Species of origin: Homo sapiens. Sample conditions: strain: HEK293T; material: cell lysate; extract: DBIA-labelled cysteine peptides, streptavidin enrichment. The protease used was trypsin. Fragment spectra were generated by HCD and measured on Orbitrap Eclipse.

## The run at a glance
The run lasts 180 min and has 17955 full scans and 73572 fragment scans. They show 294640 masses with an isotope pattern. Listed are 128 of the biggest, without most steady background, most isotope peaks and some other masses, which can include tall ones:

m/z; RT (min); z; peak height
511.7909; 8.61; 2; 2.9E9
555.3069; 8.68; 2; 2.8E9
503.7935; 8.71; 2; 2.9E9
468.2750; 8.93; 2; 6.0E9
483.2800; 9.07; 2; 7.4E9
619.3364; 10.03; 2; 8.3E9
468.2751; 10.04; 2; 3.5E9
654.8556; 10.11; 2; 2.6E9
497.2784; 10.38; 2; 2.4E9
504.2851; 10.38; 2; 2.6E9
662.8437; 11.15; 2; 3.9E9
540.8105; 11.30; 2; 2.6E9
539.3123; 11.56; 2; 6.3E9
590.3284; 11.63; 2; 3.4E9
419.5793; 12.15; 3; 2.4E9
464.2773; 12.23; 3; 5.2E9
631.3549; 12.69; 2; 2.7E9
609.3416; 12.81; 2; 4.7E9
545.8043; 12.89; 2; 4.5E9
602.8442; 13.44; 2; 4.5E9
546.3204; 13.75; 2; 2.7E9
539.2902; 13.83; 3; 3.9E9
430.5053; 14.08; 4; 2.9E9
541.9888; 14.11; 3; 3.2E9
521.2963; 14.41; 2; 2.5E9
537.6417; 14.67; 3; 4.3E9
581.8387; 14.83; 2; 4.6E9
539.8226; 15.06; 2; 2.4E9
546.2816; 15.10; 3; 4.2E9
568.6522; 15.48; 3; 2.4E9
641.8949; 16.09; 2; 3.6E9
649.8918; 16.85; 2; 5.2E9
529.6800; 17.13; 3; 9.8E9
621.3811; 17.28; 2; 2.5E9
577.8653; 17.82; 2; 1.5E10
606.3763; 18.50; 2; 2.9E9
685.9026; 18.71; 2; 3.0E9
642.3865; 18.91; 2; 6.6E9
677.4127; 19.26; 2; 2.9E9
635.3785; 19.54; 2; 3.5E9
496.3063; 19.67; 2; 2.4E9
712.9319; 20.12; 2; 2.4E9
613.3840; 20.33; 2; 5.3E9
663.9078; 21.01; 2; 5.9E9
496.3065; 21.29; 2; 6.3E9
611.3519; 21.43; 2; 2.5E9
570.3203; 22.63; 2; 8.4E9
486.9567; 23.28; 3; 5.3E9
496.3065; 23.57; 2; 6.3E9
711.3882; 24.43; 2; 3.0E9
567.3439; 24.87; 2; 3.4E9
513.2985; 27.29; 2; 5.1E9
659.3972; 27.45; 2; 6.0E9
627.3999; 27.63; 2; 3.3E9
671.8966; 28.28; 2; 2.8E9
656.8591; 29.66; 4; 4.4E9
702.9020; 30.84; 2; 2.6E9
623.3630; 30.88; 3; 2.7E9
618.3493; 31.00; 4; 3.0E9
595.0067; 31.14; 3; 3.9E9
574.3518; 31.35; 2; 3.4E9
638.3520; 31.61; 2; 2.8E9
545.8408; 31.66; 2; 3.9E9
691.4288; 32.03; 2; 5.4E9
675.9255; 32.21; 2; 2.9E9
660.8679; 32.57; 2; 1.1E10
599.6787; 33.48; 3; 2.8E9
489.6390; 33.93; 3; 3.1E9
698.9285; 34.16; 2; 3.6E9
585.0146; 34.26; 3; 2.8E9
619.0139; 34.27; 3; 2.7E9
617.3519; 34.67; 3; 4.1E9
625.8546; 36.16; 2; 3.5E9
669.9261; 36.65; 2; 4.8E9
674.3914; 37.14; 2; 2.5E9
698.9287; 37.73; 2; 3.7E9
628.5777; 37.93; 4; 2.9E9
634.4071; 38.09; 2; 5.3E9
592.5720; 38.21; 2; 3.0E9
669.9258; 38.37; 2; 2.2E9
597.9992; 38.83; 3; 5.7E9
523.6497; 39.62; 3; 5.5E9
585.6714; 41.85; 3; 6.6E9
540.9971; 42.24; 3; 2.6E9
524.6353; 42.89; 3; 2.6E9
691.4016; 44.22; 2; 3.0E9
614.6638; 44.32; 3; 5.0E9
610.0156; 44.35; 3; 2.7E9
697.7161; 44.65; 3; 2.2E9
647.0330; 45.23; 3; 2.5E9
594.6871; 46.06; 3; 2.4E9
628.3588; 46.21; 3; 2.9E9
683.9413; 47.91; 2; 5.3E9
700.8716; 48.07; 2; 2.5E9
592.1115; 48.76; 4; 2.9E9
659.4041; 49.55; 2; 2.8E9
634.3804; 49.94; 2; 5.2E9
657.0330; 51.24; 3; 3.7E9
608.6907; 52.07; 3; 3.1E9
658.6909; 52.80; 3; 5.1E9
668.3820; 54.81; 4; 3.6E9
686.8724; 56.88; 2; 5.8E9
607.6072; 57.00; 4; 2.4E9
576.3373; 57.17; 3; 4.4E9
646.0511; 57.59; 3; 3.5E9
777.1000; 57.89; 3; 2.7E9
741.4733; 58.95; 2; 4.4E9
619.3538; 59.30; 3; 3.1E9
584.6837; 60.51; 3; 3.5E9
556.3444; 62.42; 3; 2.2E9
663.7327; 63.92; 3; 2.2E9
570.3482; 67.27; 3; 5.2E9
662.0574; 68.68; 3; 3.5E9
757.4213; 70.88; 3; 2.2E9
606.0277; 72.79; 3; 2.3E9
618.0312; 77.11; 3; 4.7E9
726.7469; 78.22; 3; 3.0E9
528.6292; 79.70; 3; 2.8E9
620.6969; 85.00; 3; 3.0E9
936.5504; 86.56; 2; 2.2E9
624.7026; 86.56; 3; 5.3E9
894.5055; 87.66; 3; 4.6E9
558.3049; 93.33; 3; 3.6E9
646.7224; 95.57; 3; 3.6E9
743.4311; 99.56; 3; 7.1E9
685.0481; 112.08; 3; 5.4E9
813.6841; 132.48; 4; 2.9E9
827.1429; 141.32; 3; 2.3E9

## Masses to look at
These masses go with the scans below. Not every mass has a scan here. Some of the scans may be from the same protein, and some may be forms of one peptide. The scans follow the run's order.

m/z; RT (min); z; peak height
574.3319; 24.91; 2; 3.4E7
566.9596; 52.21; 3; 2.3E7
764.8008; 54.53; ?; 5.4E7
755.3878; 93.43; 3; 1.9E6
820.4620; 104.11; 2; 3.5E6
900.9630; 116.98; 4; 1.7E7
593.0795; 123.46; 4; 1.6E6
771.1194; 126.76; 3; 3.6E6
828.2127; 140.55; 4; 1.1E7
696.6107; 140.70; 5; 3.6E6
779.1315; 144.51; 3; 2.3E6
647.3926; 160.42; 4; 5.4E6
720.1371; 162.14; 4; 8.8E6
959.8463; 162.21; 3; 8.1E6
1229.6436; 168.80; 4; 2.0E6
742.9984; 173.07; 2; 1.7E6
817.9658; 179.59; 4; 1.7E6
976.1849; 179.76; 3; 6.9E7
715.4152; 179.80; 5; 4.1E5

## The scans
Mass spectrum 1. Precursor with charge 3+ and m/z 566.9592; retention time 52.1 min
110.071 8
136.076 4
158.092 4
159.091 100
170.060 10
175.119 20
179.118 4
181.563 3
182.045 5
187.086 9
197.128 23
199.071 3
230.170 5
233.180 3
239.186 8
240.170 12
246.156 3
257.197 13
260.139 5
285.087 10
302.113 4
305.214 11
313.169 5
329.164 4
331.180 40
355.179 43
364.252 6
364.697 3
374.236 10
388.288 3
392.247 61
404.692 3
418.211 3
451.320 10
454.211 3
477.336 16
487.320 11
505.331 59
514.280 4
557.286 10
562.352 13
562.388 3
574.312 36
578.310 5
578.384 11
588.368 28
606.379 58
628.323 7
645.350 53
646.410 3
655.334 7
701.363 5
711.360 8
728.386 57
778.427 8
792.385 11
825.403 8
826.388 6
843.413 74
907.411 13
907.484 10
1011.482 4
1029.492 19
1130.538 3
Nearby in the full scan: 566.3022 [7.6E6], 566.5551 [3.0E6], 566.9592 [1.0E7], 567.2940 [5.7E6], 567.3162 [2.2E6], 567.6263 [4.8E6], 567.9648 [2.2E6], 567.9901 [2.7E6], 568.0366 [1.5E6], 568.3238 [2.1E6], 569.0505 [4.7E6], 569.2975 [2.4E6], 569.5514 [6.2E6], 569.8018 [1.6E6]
Interpretation: no peptide assigned

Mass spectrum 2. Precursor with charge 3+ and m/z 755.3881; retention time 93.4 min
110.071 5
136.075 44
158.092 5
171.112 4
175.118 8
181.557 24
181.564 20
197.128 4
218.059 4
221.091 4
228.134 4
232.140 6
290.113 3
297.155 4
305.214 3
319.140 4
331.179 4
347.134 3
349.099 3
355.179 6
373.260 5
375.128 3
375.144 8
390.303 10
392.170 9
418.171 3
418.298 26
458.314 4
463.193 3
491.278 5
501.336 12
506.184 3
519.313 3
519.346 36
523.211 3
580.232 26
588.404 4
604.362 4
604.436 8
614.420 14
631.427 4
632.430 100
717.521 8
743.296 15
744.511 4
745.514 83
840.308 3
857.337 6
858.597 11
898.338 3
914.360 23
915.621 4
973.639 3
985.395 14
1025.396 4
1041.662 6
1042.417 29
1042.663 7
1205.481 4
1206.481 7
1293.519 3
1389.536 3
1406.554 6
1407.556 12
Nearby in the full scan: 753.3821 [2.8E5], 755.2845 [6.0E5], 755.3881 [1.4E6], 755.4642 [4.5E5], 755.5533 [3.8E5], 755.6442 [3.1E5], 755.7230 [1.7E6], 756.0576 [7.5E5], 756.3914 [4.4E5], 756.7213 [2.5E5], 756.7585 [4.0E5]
Interpretation: [TMTpro]-ITLIIGGSYGAGNYGMC[Carbamidomethyl]GR
Confidence: 0.99
Protein: Methylcrotonoyl-CoA carboxylase beta chain, mitochondrial (MCCC2, Q9HCC0)
Ions assigned: Imm-Y 136.08, y1-NH3 158.09, IG internal 171.11, y1 175.12, C[Carbamidomethyl]G internal 218.06, YG internal 221.09, IGG internal 228.13, y2 232.14, cleaved tag 305.21, GMC[Carbamidomethyl] internal 349.10, y3-NH3 375.14, a1 390.30, y3 392.17, b1 418.30, b2-H2O 501.34, y4-NH3 506.18, b2 519.35, y4 523.21, y5 580.23, a3 604.44, b3-H2O 614.42, b3 632.43, a4 717.52, y6 743.30, b4 745.51, y7-NH3 840.31, y7 857.34, b5 858.60, y8 914.36, b6 915.62, y9 985.40, y10-NH3 1025.40, b8-H2O 1041.66, y10 1042.42, b8-H2O 13C 1042.66, y11 1205.48, y14-NH3 1389.54, y14 1406.55

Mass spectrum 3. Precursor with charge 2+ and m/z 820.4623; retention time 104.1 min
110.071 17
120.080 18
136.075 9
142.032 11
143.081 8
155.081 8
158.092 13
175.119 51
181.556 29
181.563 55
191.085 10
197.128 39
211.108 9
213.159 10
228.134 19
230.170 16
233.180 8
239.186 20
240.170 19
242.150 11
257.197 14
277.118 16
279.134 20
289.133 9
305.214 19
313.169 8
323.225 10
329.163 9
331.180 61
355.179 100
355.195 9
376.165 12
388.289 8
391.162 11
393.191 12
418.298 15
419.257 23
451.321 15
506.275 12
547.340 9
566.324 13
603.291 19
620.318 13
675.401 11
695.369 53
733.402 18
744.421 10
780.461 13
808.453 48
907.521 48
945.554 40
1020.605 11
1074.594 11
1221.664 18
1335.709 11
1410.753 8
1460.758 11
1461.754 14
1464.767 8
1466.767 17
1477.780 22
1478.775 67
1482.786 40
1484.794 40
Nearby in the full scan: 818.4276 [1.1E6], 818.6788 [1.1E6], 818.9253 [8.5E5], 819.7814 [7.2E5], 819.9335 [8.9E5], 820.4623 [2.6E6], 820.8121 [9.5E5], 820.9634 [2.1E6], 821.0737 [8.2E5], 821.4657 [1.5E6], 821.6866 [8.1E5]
Interpretation: [TMTpro]-NFELVINLSMR
Confidence: 0.99
Protein: Multifunctional protein CAD (CAD, P27708)
Ions assigned: Imm-F 120.08, y1-NH3 158.09, y1 175.12, y2-NH3 289.13, cleaved tag 305.21, y3-NH3 376.17, y3 393.19, b1 419.26, y4 506.28, b2 566.32, y5-NH3 603.29, y5 620.32, b3 695.37, y6 733.40, a4 780.46, b4 808.45, b5 907.52, y8 945.55, b6 1020.61, y9 1074.59, y10 1221.66

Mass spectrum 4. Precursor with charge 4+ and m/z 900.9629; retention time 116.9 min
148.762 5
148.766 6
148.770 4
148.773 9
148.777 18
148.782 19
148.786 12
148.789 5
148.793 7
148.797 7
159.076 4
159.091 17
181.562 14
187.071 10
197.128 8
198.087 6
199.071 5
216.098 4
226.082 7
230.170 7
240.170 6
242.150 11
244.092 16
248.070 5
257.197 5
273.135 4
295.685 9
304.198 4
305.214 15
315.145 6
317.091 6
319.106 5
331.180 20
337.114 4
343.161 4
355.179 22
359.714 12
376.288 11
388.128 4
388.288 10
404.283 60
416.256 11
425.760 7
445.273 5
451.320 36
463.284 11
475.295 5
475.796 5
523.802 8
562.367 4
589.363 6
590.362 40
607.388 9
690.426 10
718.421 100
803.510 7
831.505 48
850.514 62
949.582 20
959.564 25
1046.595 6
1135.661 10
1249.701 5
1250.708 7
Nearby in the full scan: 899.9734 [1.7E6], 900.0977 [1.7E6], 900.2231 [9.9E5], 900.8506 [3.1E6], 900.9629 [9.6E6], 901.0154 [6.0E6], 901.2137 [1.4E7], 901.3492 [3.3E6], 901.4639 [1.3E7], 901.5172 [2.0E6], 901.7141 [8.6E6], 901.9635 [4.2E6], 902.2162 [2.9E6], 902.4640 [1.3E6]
Interpretation: not identified

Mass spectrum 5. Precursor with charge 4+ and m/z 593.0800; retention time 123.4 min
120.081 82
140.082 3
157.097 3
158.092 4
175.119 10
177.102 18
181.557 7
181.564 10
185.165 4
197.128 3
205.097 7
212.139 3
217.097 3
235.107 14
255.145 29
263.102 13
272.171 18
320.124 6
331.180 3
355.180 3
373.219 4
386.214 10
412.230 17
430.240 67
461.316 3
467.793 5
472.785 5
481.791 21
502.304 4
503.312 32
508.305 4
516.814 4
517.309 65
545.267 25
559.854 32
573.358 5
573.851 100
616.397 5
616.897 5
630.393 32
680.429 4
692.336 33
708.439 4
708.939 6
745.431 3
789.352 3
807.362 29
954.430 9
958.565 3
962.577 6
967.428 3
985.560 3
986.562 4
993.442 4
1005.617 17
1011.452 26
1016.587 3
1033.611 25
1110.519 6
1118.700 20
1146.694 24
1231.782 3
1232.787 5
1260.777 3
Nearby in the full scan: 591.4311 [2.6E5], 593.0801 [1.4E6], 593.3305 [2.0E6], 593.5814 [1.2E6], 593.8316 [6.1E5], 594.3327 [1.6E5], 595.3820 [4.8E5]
Interpretation: [TMTpro]-RPFGISALIVGFDFDGTPR
Confidence: 0.99
Protein: Proteasome subunit alpha type-7 (PSMA7, O14818)
Ions assigned: Imm-F 120.08, VG internal 157.10, y1-NH3 158.09, y1 175.12, FG-CO internal 177.10, FG internal 205.10, FD-CO internal 235.11, y2-NH3 255.15, FD internal 263.10, y2 272.17, GFD internal 320.12, y3 373.22, y4-H2O 412.23, y4 430.24, b1 461.32, b6-H2O^2 472.79, b6^2 481.79, b7-H2O^2 508.31, b7^2 517.31, y5 545.27, b8^2 573.85, b9^2 630.39, y6 692.34, b11^2 708.44, b11^2 13C 708.94, b4-NH3 745.43, y7-H2O 789.35, y7 807.36, y8 954.43, b6 962.58, y9-H2O 993.44, a7 1005.62, y9 1011.45, b7-NH3 1016.59, b7 1033.61, y10 1110.52, a8 1118.70, b8 1146.69

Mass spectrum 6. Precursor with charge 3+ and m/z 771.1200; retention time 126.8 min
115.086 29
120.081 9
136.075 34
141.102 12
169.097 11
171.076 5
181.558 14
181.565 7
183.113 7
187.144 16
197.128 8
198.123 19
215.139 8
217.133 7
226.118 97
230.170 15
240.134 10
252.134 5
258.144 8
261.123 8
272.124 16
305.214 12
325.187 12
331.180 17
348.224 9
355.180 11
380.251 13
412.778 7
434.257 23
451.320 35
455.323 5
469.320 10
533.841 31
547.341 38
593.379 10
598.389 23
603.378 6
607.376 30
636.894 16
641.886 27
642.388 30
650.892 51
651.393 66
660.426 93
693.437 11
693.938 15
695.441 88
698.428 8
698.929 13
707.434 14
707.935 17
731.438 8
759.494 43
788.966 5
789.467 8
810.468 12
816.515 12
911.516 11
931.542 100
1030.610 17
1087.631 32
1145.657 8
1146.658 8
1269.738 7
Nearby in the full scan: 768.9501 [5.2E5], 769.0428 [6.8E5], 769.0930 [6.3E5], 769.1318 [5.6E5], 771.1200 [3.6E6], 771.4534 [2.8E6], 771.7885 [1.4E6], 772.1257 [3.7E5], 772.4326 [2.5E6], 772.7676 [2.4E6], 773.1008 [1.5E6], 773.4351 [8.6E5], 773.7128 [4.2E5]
Interpretation: [TMTpro]-EILVGDVGVTITDPFK[TMTpro]
Confidence: 0.99
Protein: Destrin (DSTN, P60981)
Ions assigned: Imm-F 120.08, TI-CO internal 187.14, TI-H2O internal 197.13, TI internal 215.14, GVT-H2O internal 240.13, GVT internal 258.14, VGD internal 272.12, cleaved tag 305.21, y3^2 348.22, b1 434.26, y1 451.32, b2 547.34, y2 598.39, b3 660.43, y3 695.44, b4 759.49, y4 810.47, b5 816.52, y5 911.52, b6 931.54, b7 1030.61, b8 1087.63, b10-H2O 1269.74

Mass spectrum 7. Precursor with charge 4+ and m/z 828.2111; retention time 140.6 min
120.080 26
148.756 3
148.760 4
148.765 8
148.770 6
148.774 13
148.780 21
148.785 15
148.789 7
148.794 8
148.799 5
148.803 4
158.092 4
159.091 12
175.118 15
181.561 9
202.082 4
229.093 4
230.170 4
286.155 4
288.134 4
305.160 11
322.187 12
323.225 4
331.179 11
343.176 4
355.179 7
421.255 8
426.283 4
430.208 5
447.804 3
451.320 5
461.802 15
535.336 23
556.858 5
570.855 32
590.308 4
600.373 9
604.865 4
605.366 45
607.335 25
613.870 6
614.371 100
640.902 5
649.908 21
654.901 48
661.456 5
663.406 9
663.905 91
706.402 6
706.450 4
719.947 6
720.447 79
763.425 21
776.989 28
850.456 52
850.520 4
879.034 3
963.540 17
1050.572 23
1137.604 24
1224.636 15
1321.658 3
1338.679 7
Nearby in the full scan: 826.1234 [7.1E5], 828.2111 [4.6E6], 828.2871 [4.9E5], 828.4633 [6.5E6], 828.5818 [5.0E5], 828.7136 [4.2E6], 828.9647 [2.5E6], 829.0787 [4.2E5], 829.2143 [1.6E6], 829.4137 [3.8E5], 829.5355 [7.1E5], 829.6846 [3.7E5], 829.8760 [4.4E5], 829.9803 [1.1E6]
Interpretation: [TMTpro]-K[TMTpro]NAFASVILFGTNNSSSISGVWVFR
Confidence: 0.99
Protein: Elongation factor 1-gamma (EEF1G, P26641)
Ions assigned: Imm-F 120.08, y1-NH3 158.09, Imm-W 159.09, y1 175.12, NS internal 202.08, NN internal 229.09, VW internal 286.16, y2-NH3 305.16, y2 322.19, GVW internal 343.18, y3 421.26, b2^2 426.28, SGVW internal 430.21, b3^2 461.80, b4^2 535.34, b5^2 570.86, y4-NH3 590.31, b6-H2O^2 605.37, y4 607.34, b6^2 614.37, b7-H2O^2 654.90, b7^2 663.91, y5 706.40, b8^2 720.45, y6 763.43, b9^2 776.99, y7 850.46, b10^2 850.52, b11^2 879.03, y8 963.54, y9 1050.57, y10 1137.60, y11 1224.64, y12-NH3 1321.66, y12 1338.68

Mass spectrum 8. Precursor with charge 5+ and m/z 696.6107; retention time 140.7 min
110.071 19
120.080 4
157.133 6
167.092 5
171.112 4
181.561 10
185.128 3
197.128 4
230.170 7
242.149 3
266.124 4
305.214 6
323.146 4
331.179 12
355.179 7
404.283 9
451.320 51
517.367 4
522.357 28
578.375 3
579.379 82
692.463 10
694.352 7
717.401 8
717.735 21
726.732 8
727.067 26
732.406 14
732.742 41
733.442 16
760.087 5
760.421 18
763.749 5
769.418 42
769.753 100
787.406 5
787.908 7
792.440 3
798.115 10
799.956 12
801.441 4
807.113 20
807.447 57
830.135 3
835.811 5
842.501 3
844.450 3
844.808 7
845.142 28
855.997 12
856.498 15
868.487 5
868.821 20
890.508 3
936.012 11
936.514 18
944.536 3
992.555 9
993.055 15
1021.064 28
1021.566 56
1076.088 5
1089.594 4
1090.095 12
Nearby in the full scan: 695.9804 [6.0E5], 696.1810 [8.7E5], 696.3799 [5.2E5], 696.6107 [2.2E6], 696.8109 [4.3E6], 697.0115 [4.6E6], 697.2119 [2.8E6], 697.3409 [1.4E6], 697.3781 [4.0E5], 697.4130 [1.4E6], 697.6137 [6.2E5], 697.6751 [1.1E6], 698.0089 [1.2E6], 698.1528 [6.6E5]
Interpretation: [TMTpro]-VLSEPNPRPVFGIC[Carbamidomethyl]LGHQLLALAIGAK[TMTpro]
Confidence: 0.99
Protein: Multifunctional protein CAD (CAD, P27708)
Ions assigned: Imm-H 110.07, Imm-F 120.08, AIG internal 242.15, cleaved tag 305.21, GHQ internal 323.15, b1 404.28, y1 451.32, b2 517.37, y2 522.36, y3 579.38, y4 692.46, b17^3 726.73, b4 733.44, b18^3 769.42, b18^3 13C 769.75, b19^3 807.11, b20^3 844.81, b13^2 856.00, b13^2 13C 856.50, b21^3 868.49, b14^2 936.01, b14^2 13C 936.51, b6 944.54, b15^2 992.56, b15^2 13C 993.06, b16^2 1021.06, b16^2 13C 1021.57, b17^2 1089.59

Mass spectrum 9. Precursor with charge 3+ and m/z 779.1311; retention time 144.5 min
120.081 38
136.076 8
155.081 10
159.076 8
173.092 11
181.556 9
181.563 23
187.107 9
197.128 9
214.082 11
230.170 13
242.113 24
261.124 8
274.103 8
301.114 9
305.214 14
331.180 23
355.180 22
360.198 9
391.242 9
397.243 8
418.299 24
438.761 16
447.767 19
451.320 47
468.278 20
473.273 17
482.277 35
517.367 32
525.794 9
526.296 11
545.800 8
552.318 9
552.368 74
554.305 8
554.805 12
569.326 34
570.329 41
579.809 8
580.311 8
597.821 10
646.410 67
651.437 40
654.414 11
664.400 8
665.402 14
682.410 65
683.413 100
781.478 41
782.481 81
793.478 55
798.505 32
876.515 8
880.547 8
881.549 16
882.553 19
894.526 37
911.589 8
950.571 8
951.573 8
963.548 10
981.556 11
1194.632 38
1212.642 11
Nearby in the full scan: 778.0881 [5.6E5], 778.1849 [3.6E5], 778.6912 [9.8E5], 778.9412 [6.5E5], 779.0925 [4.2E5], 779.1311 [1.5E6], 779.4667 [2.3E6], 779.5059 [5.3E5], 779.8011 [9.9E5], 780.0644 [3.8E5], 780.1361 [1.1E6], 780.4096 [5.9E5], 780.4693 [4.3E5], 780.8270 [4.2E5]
Interpretation: [TMTpro]-LVEFTSSGSVLLFVTK[TMTpro]
Confidence: 0.99
Protein: ATP-dependent RNA helicase DDX42 (DDX42, Q86XP3)
Ions assigned: Imm-F 120.08, SV internal 187.11, cleaved tag 305.21, y4-NH3^2 391.24, b1 418.30, y1 451.32, b2 517.37, y2 552.37, b3 646.41, y3 651.44, y4-NH3 781.48, b4 793.48, y4 798.51, b5-H2O 876.52, b5 894.53, y5 911.59, b6-H2O 963.55, b6 981.56, b9-H2O 1194.63, b9 1212.64

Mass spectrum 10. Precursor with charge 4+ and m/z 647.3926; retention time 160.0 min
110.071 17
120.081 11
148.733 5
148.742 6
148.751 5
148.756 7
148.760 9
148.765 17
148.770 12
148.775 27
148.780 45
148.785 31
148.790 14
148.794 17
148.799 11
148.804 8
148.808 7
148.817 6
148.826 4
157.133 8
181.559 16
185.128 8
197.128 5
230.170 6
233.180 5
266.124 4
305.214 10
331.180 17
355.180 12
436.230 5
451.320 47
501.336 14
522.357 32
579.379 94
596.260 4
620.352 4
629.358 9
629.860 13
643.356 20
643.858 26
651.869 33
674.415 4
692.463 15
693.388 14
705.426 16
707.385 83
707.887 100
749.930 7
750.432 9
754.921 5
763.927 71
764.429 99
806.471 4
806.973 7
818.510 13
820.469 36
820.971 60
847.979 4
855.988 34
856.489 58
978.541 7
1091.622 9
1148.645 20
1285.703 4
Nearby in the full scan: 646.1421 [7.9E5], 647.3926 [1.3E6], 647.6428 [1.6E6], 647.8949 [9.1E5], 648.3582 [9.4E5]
Relative to scan 8, the neutral mass is about 892.48 Da lighter. The peaks in common include that scan's y1, y2, y3 and y4. Moved by the same mass, divided by the ion's charge: scan 8's b17^2 to 643.36 (b9^2 here).
Interpretation: [TMTpro]-PVFGIC[Carbamidomethyl]LGHQLLALAIGAK[TMTpro]
Confidence: 0.99
Protein: Multifunctional protein CAD (CAD, P27708)
Ions assigned: Imm-H 110.07, Imm-F 120.08, LA-CO internal 157.13, LA internal 185.13, HQ internal 266.12, cleaved tag 305.21, LGHQ internal 436.23, y1 451.32, b2 501.34, y2 522.36, y3 579.38, b9^2 643.36, b9^2 13C 643.86, y4 692.46, b4 705.43, b10^2 707.39, b10^2 13C 707.89, b11-H2O^2 754.92, b11^2 763.93, b11^2 13C 764.43, b5 818.51, b12^2 820.47, b12^2 13C 820.97, b13^2 855.99, b13^2 13C 856.49, b6 978.54, b7 1091.62, b8 1148.65, b9 1285.70

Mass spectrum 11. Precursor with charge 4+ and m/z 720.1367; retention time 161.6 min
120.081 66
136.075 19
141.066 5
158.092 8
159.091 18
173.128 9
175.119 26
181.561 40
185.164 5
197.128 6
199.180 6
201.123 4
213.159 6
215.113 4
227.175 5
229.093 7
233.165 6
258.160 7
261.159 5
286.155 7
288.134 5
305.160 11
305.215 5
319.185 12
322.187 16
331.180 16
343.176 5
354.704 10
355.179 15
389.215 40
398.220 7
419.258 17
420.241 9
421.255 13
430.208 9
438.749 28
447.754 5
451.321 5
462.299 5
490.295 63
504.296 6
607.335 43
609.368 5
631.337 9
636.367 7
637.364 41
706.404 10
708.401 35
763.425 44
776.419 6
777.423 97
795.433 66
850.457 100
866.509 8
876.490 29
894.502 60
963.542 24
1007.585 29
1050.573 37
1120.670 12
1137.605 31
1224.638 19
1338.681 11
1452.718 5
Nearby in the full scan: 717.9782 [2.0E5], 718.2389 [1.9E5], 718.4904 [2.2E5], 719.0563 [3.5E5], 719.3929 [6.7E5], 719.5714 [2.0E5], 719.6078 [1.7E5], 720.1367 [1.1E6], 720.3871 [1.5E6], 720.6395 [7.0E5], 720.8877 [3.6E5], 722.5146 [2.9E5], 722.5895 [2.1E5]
Against scan 7, this peptide measures about 432.30 Da lighter. The peaks in common include that scan's y5, y6, y7, y8, y9, y10, y11 and y12.
Interpretation: [TMTpro]-NAFASVILFGTNNSSSISGVWVFR
Confidence: 0.99
Protein: Elongation factor 1-gamma (EEF1G, P26641)
Ions assigned: Imm-F 120.08, y1-NH3 158.09, Imm-W 159.09, SI-CO internal 173.13, y1 175.12, VI-CO internal 185.16, IL-CO internal 199.18, SI internal 201.12, VI internal 213.16, IL internal 227.18, NN internal 229.09, LF-CO internal 233.17, VW-CO internal 258.16, LF internal 261.16, VW internal 286.16, y2-NH3 305.16, cleaved tag 305.22, y2 322.19, GVW internal 343.18, b1 419.26, y3 421.26, SGVW internal 430.21, a2 462.30, b2 490.30, y4 607.34, a3 609.37, b3 637.36, y5 706.40, b4 708.40, y6 763.43, b5-H2O 777.42, b5 795.43, y7 850.46, a6 866.51, b6-H2O 876.49, b6 894.50, y8 963.54, b7 1007.59, y9 1050.57, b8 1120.67, y10 1137.61, y11 1224.64, y12 1338.68, y13 1452.72

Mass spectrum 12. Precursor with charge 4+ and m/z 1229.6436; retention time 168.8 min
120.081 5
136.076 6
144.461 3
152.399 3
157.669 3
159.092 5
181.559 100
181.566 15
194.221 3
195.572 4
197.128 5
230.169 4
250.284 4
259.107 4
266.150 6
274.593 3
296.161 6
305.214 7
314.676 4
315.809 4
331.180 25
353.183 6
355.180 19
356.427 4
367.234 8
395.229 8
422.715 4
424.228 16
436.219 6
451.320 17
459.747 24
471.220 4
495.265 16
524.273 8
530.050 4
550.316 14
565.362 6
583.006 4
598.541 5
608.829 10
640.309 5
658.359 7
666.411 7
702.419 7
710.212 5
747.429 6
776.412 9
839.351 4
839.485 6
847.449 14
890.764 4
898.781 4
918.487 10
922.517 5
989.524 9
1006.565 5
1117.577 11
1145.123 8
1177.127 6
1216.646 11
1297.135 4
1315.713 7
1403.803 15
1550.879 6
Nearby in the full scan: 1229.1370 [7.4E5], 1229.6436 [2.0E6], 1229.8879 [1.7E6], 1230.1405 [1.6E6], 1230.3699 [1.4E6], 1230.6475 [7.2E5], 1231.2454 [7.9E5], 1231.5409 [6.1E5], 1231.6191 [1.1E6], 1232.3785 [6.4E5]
Interpretation: [TMTpro]-GSTPEAAAQVVQWVSFADSDIVPPASTWVFPTLGIM[Oxidation]HHNK[TMTpro]
Confidence: 0.85
Alternative assignments: something unlisted [0.15]
Protein: Elongation factor 1-gamma (EEF1G, P26641)
Ions assigned: Imm-F 120.08, Imm-W 159.09, PPA internal 266.15, cleaved tag 305.21, PPAS internal 353.18, y1 451.32, b3 550.32, y2 565.36, PPASTW internal 640.31, y3 702.42, b5 776.41, y4 839.49, b6 847.45, b7 918.49, y5-CH4SO 922.52, b8 989.52, b9 1117.58, y18-CH4SO^2 1145.12, y18^2 1177.13, b10 1216.65, b11 1315.71, y10-CH4SO 1403.80, y11-CH4SO 1550.88

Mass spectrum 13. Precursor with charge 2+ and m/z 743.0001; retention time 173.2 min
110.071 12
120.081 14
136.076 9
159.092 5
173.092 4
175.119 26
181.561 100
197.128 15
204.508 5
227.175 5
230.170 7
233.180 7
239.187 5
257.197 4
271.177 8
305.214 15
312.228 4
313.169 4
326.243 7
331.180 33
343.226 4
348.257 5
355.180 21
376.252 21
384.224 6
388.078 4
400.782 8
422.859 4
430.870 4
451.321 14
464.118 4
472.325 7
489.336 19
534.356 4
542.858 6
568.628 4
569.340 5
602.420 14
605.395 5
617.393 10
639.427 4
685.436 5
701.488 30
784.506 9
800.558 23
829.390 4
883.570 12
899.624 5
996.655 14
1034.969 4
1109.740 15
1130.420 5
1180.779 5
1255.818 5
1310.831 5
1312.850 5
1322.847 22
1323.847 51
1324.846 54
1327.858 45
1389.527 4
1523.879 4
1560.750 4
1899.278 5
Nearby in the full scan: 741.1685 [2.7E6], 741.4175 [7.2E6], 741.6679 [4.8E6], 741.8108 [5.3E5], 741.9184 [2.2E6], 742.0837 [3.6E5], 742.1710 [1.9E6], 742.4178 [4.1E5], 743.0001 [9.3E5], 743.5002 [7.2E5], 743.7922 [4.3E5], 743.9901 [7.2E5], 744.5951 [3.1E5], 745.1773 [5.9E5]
Interpretation: [TMTpro]-ALLVVVNALLR
Confidence: 0.99
Protein: Peroxisomal membrane protein 4 (PXMP4, Q9Y6I8)
Ions assigned: y1 175.12, y2-NH3 271.18, cleaved tag 305.21, LVV internal 312.23, LLV internal 326.24, a1 348.26, b1 376.25, VVNA internal 384.22, y4 472.33, b2 489.34, y5-NH3 569.34, b3 602.42, y6 685.44, b4 701.49, y7 784.51, b5 800.56, y8 883.57, b6 899.62, y9 996.66, y10 1109.74

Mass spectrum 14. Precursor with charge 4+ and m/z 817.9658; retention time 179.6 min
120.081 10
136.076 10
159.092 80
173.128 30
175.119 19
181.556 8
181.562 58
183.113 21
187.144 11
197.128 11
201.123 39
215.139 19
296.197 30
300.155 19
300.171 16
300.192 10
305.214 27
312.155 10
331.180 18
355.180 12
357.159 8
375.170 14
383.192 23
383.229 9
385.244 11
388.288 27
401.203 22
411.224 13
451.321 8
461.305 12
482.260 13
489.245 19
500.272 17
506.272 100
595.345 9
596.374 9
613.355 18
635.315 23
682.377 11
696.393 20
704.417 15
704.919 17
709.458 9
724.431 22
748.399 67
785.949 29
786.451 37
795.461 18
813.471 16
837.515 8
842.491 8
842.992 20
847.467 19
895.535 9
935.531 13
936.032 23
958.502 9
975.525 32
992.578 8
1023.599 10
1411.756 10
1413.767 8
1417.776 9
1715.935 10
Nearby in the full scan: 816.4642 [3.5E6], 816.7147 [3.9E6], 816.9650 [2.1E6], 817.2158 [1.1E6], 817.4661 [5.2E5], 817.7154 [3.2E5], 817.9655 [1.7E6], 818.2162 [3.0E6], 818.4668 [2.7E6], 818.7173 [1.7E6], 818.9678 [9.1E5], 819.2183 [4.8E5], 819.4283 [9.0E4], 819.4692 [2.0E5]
Interpretation: VTLADITVVC[Carbamidomethyl]TLLWLYK[TMTpro]QVLEPSFR
Confidence: 0.99
Protein: Elongation factor 1-gamma (EEF1G, P26641)
Ions assigned: Imm-F 120.08, Imm-Y 136.08, Imm-W 159.09, a2 173.13, y1 175.12, b2-H2O 183.11, TL-CO internal 187.14, TL-H2O internal 197.13, b2 201.12, TL internal 215.14, b3-H2O 296.20, LAD internal 300.16, LW internal 300.17, TVV internal 300.19, cleaved tag 305.21, C[Carbamidomethyl]TL-H2O internal 357.16, C[Carbamidomethyl]TL internal 375.17, b4 385.24, TLAD internal 401.20, b5-H2O 482.26, y4-NH3 489.25, b5 500.27, y4 506.27, b6-H2O 595.35, YK[TMTpro] internal 596.37, b6 613.36, y5 635.32, b7-H2O 696.39, y9^2 704.42, y9^2 13C 704.92, LYK[TMTpro] internal 709.46, YK[TMTpro]Q internal 724.43, y6 748.40, y10^2 785.95, y10^2 13C 786.45, b8-H2O 795.46, b8 813.47, LYK[TMTpro]Q internal 837.52, y11^2 842.49, y7 847.47, WLYK[TMTpro] internal 895.54, y12^2 935.53, y12^2 13C 936.03, y8-NH3 958.50, y8 975.53

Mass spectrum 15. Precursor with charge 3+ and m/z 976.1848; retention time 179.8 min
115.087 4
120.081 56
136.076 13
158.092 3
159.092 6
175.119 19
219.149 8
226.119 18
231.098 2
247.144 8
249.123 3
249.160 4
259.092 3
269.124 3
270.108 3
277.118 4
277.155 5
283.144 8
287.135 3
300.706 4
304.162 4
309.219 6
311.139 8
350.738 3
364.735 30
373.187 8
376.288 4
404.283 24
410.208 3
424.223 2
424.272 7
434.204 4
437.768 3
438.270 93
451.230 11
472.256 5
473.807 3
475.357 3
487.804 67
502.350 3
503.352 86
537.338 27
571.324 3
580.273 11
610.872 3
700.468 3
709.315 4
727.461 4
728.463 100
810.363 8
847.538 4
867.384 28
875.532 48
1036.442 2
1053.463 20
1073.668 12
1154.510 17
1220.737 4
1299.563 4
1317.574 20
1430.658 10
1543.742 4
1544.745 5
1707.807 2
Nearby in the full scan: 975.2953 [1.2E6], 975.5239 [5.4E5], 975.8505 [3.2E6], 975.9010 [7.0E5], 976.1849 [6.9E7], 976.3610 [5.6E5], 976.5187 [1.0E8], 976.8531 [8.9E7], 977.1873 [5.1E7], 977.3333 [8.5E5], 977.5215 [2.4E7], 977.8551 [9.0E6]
Interpretation: [TMTpro]-VVPQFVVFYLIYTWGTEEFER
Confidence: 0.99
Protein: Cytochrome b-c1 complex subunit 8 (UQCRQ, O14949)
Ions assigned: Imm-F 120.08, Imm-Y 136.08, y1-NH3 158.09, Imm-W 159.09, y1 175.12, FV-CO internal 219.15, y3^2 226.12, TE internal 231.10, FV internal 247.14, EF-CO internal 249.12, YL-CO internal 249.16, EE internal 259.09, EF internal 277.12, YL internal 277.16, FY-CO internal 283.14, y2-NH3 287.14, y2 304.16, FY internal 311.14, PQF internal 373.19, a1 376.29, b1 404.28, VFY internal 410.21, FYL internal 424.22, y3 451.23, VPQF internal 472.26, a2 475.36, b2 503.35, PQFVV internal 571.32, y4 580.27, a4 700.47, y5 709.32, b4 728.46, y6 810.36, a5 847.54, y7 867.38, b5 875.53, y8-NH3 1036.44, y8 1053.46, b7 1073.67, y9 1154.51, b8 1220.74, y10-H2O 1299.56, y10 1317.57, y11 1430.66, y12 1543.74, y12 13C 1544.75

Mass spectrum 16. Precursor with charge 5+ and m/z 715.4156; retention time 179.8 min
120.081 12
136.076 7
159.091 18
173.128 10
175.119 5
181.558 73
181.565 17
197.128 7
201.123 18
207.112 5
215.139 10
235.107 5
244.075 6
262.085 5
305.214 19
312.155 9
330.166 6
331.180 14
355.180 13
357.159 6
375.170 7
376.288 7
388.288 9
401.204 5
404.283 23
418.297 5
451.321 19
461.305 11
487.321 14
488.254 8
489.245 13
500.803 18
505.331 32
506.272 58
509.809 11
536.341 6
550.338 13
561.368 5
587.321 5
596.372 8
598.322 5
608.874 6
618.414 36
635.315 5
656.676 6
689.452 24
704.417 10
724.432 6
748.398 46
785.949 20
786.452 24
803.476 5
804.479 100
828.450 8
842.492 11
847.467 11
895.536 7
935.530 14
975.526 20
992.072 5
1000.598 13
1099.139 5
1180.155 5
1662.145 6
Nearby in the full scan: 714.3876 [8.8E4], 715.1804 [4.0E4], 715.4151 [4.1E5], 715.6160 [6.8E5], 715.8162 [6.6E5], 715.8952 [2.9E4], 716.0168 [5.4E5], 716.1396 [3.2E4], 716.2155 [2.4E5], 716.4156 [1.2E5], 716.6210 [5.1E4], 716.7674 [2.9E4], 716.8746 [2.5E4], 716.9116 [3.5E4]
Compared with scan 14, the neutral mass is about 304.21 Da heavier. Recurring here: that scan's y5, y6, y7, y8, y9^2, y10^2, y11^2 and y12^2. Moved by the same mass: that scan's b2 to 505.33, b4 to 689.45, b5 to 804.48.
Interpretation: [TMTpro]-VTLADITVVC[Carbamidomethyl]TLLWLYK[TMTpro]QVLEPSFR
Confidence: 0.99
Protein: Elongation factor 1-gamma (EEF1G, P26641)
Ions assigned: Imm-F 120.08, Imm-Y 136.08, Imm-W 159.09, TV-CO internal 173.13, y1 175.12, TL-H2O internal 197.13, TV internal 201.12, SF-CO internal 207.11, TL internal 215.14, SF internal 235.11, C[Carbamidomethyl]T-H2O internal 244.08, C[Carbamidomethyl]T internal 262.09, cleaved tag 305.21, DIT-H2O internal 312.16, DIT internal 330.17, C[Carbamidomethyl]TL-H2O internal 357.16, C[Carbamidomethyl]TL internal 375.17, a1 376.29, TLAD internal 401.20, b1 404.28, b2-H2O 487.32, C[Carbamidomethyl]TLL internal 488.25, y4-NH3 489.25, b2 505.33, y4 506.27, K[TMTpro]Q internal 561.37, YK[TMTpro] internal 596.37, b3 618.41, y5 635.32, b4 689.45, y9^2 704.42, YK[TMTpro]Q internal 724.43, y6 748.40, y10^2 785.95, y10^2 13C 786.45, b5 804.48, y11^2 842.49, y7 847.47, WLYK[TMTpro] internal 895.54, y12^2 935.53, y8 975.53, y13^2 992.07, b7-H2O 1000.60, y15^2 1099.14

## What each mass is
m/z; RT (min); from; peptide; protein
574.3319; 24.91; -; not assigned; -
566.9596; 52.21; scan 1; not assigned; -
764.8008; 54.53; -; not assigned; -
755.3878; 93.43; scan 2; [TMTpro]-ITLIIGGSYGAGNYGMC[Carbamidomethyl]GR; MCCC2
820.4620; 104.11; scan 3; [TMTpro]-NFELVINLSMR; CAD
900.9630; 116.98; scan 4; not assigned; -
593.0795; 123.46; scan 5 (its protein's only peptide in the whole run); [TMTpro]-RPFGISALIVGFDFDGTPR; PSMA7 (rests on one peptide)
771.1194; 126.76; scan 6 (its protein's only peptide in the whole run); [TMTpro]-EILVGDVGVTITDPFK[TMTpro]; DSTN (rests on one peptide)
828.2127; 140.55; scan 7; [TMTpro]-K[TMTpro]NAFASVILFGTNNSSSISGVWVFR; EEF1G
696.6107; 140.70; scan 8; [TMTpro]-VLSEPNPRPVFGIC[Carbamidomethyl]LGHQLLALAIGAK[TMTpro]; CAD
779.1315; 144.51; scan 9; [TMTpro]-LVEFTSSGSVLLFVTK[TMTpro]; DDX42
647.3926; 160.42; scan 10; [TMTpro]-PVFGIC[Carbamidomethyl]LGHQLLALAIGAK[TMTpro]; CAD
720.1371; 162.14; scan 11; [TMTpro]-NAFASVILFGTNNSSSISGVWVFR; EEF1G
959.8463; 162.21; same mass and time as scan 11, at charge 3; [TMTpro]-NAFASVILFGTNNSSSISGVWVFR; EEF1G
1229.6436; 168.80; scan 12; [TMTpro]-GSTPEAAAQVVQWVSFADSDIVPPASTWVFPTLGIM[Oxidation]HHNK[TMTpro]; EEF1G
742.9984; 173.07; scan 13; [TMTpro]-ALLVVVNALLR; PXMP4
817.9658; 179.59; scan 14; VTLADITVVC[Carbamidomethyl]TLLWLYK[TMTpro]QVLEPSFR; EEF1G
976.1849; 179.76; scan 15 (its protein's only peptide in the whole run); [TMTpro]-VVPQFVVFYLIYTWGTEEFER; UQCRQ (rests on one peptide)
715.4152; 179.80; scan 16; [TMTpro]-VTLADITVVC[Carbamidomethyl]TLLWLYK[TMTpro]QVLEPSFR; EEF1G

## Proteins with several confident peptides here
- Scans 3, 8 and 10: 3 peptides of Multifunctional protein CAD (CAD, P27708). These scans cover residues 239-265 and 1388-1398 of its 2225 residues.
- Scans 7, 11, 12, 14 and 16: 4 peptides of Elongation factor 1-gamma (EEF1G, P26641). These scans cover residues 86-125, 157-181 and 354-378 of its 437 residues.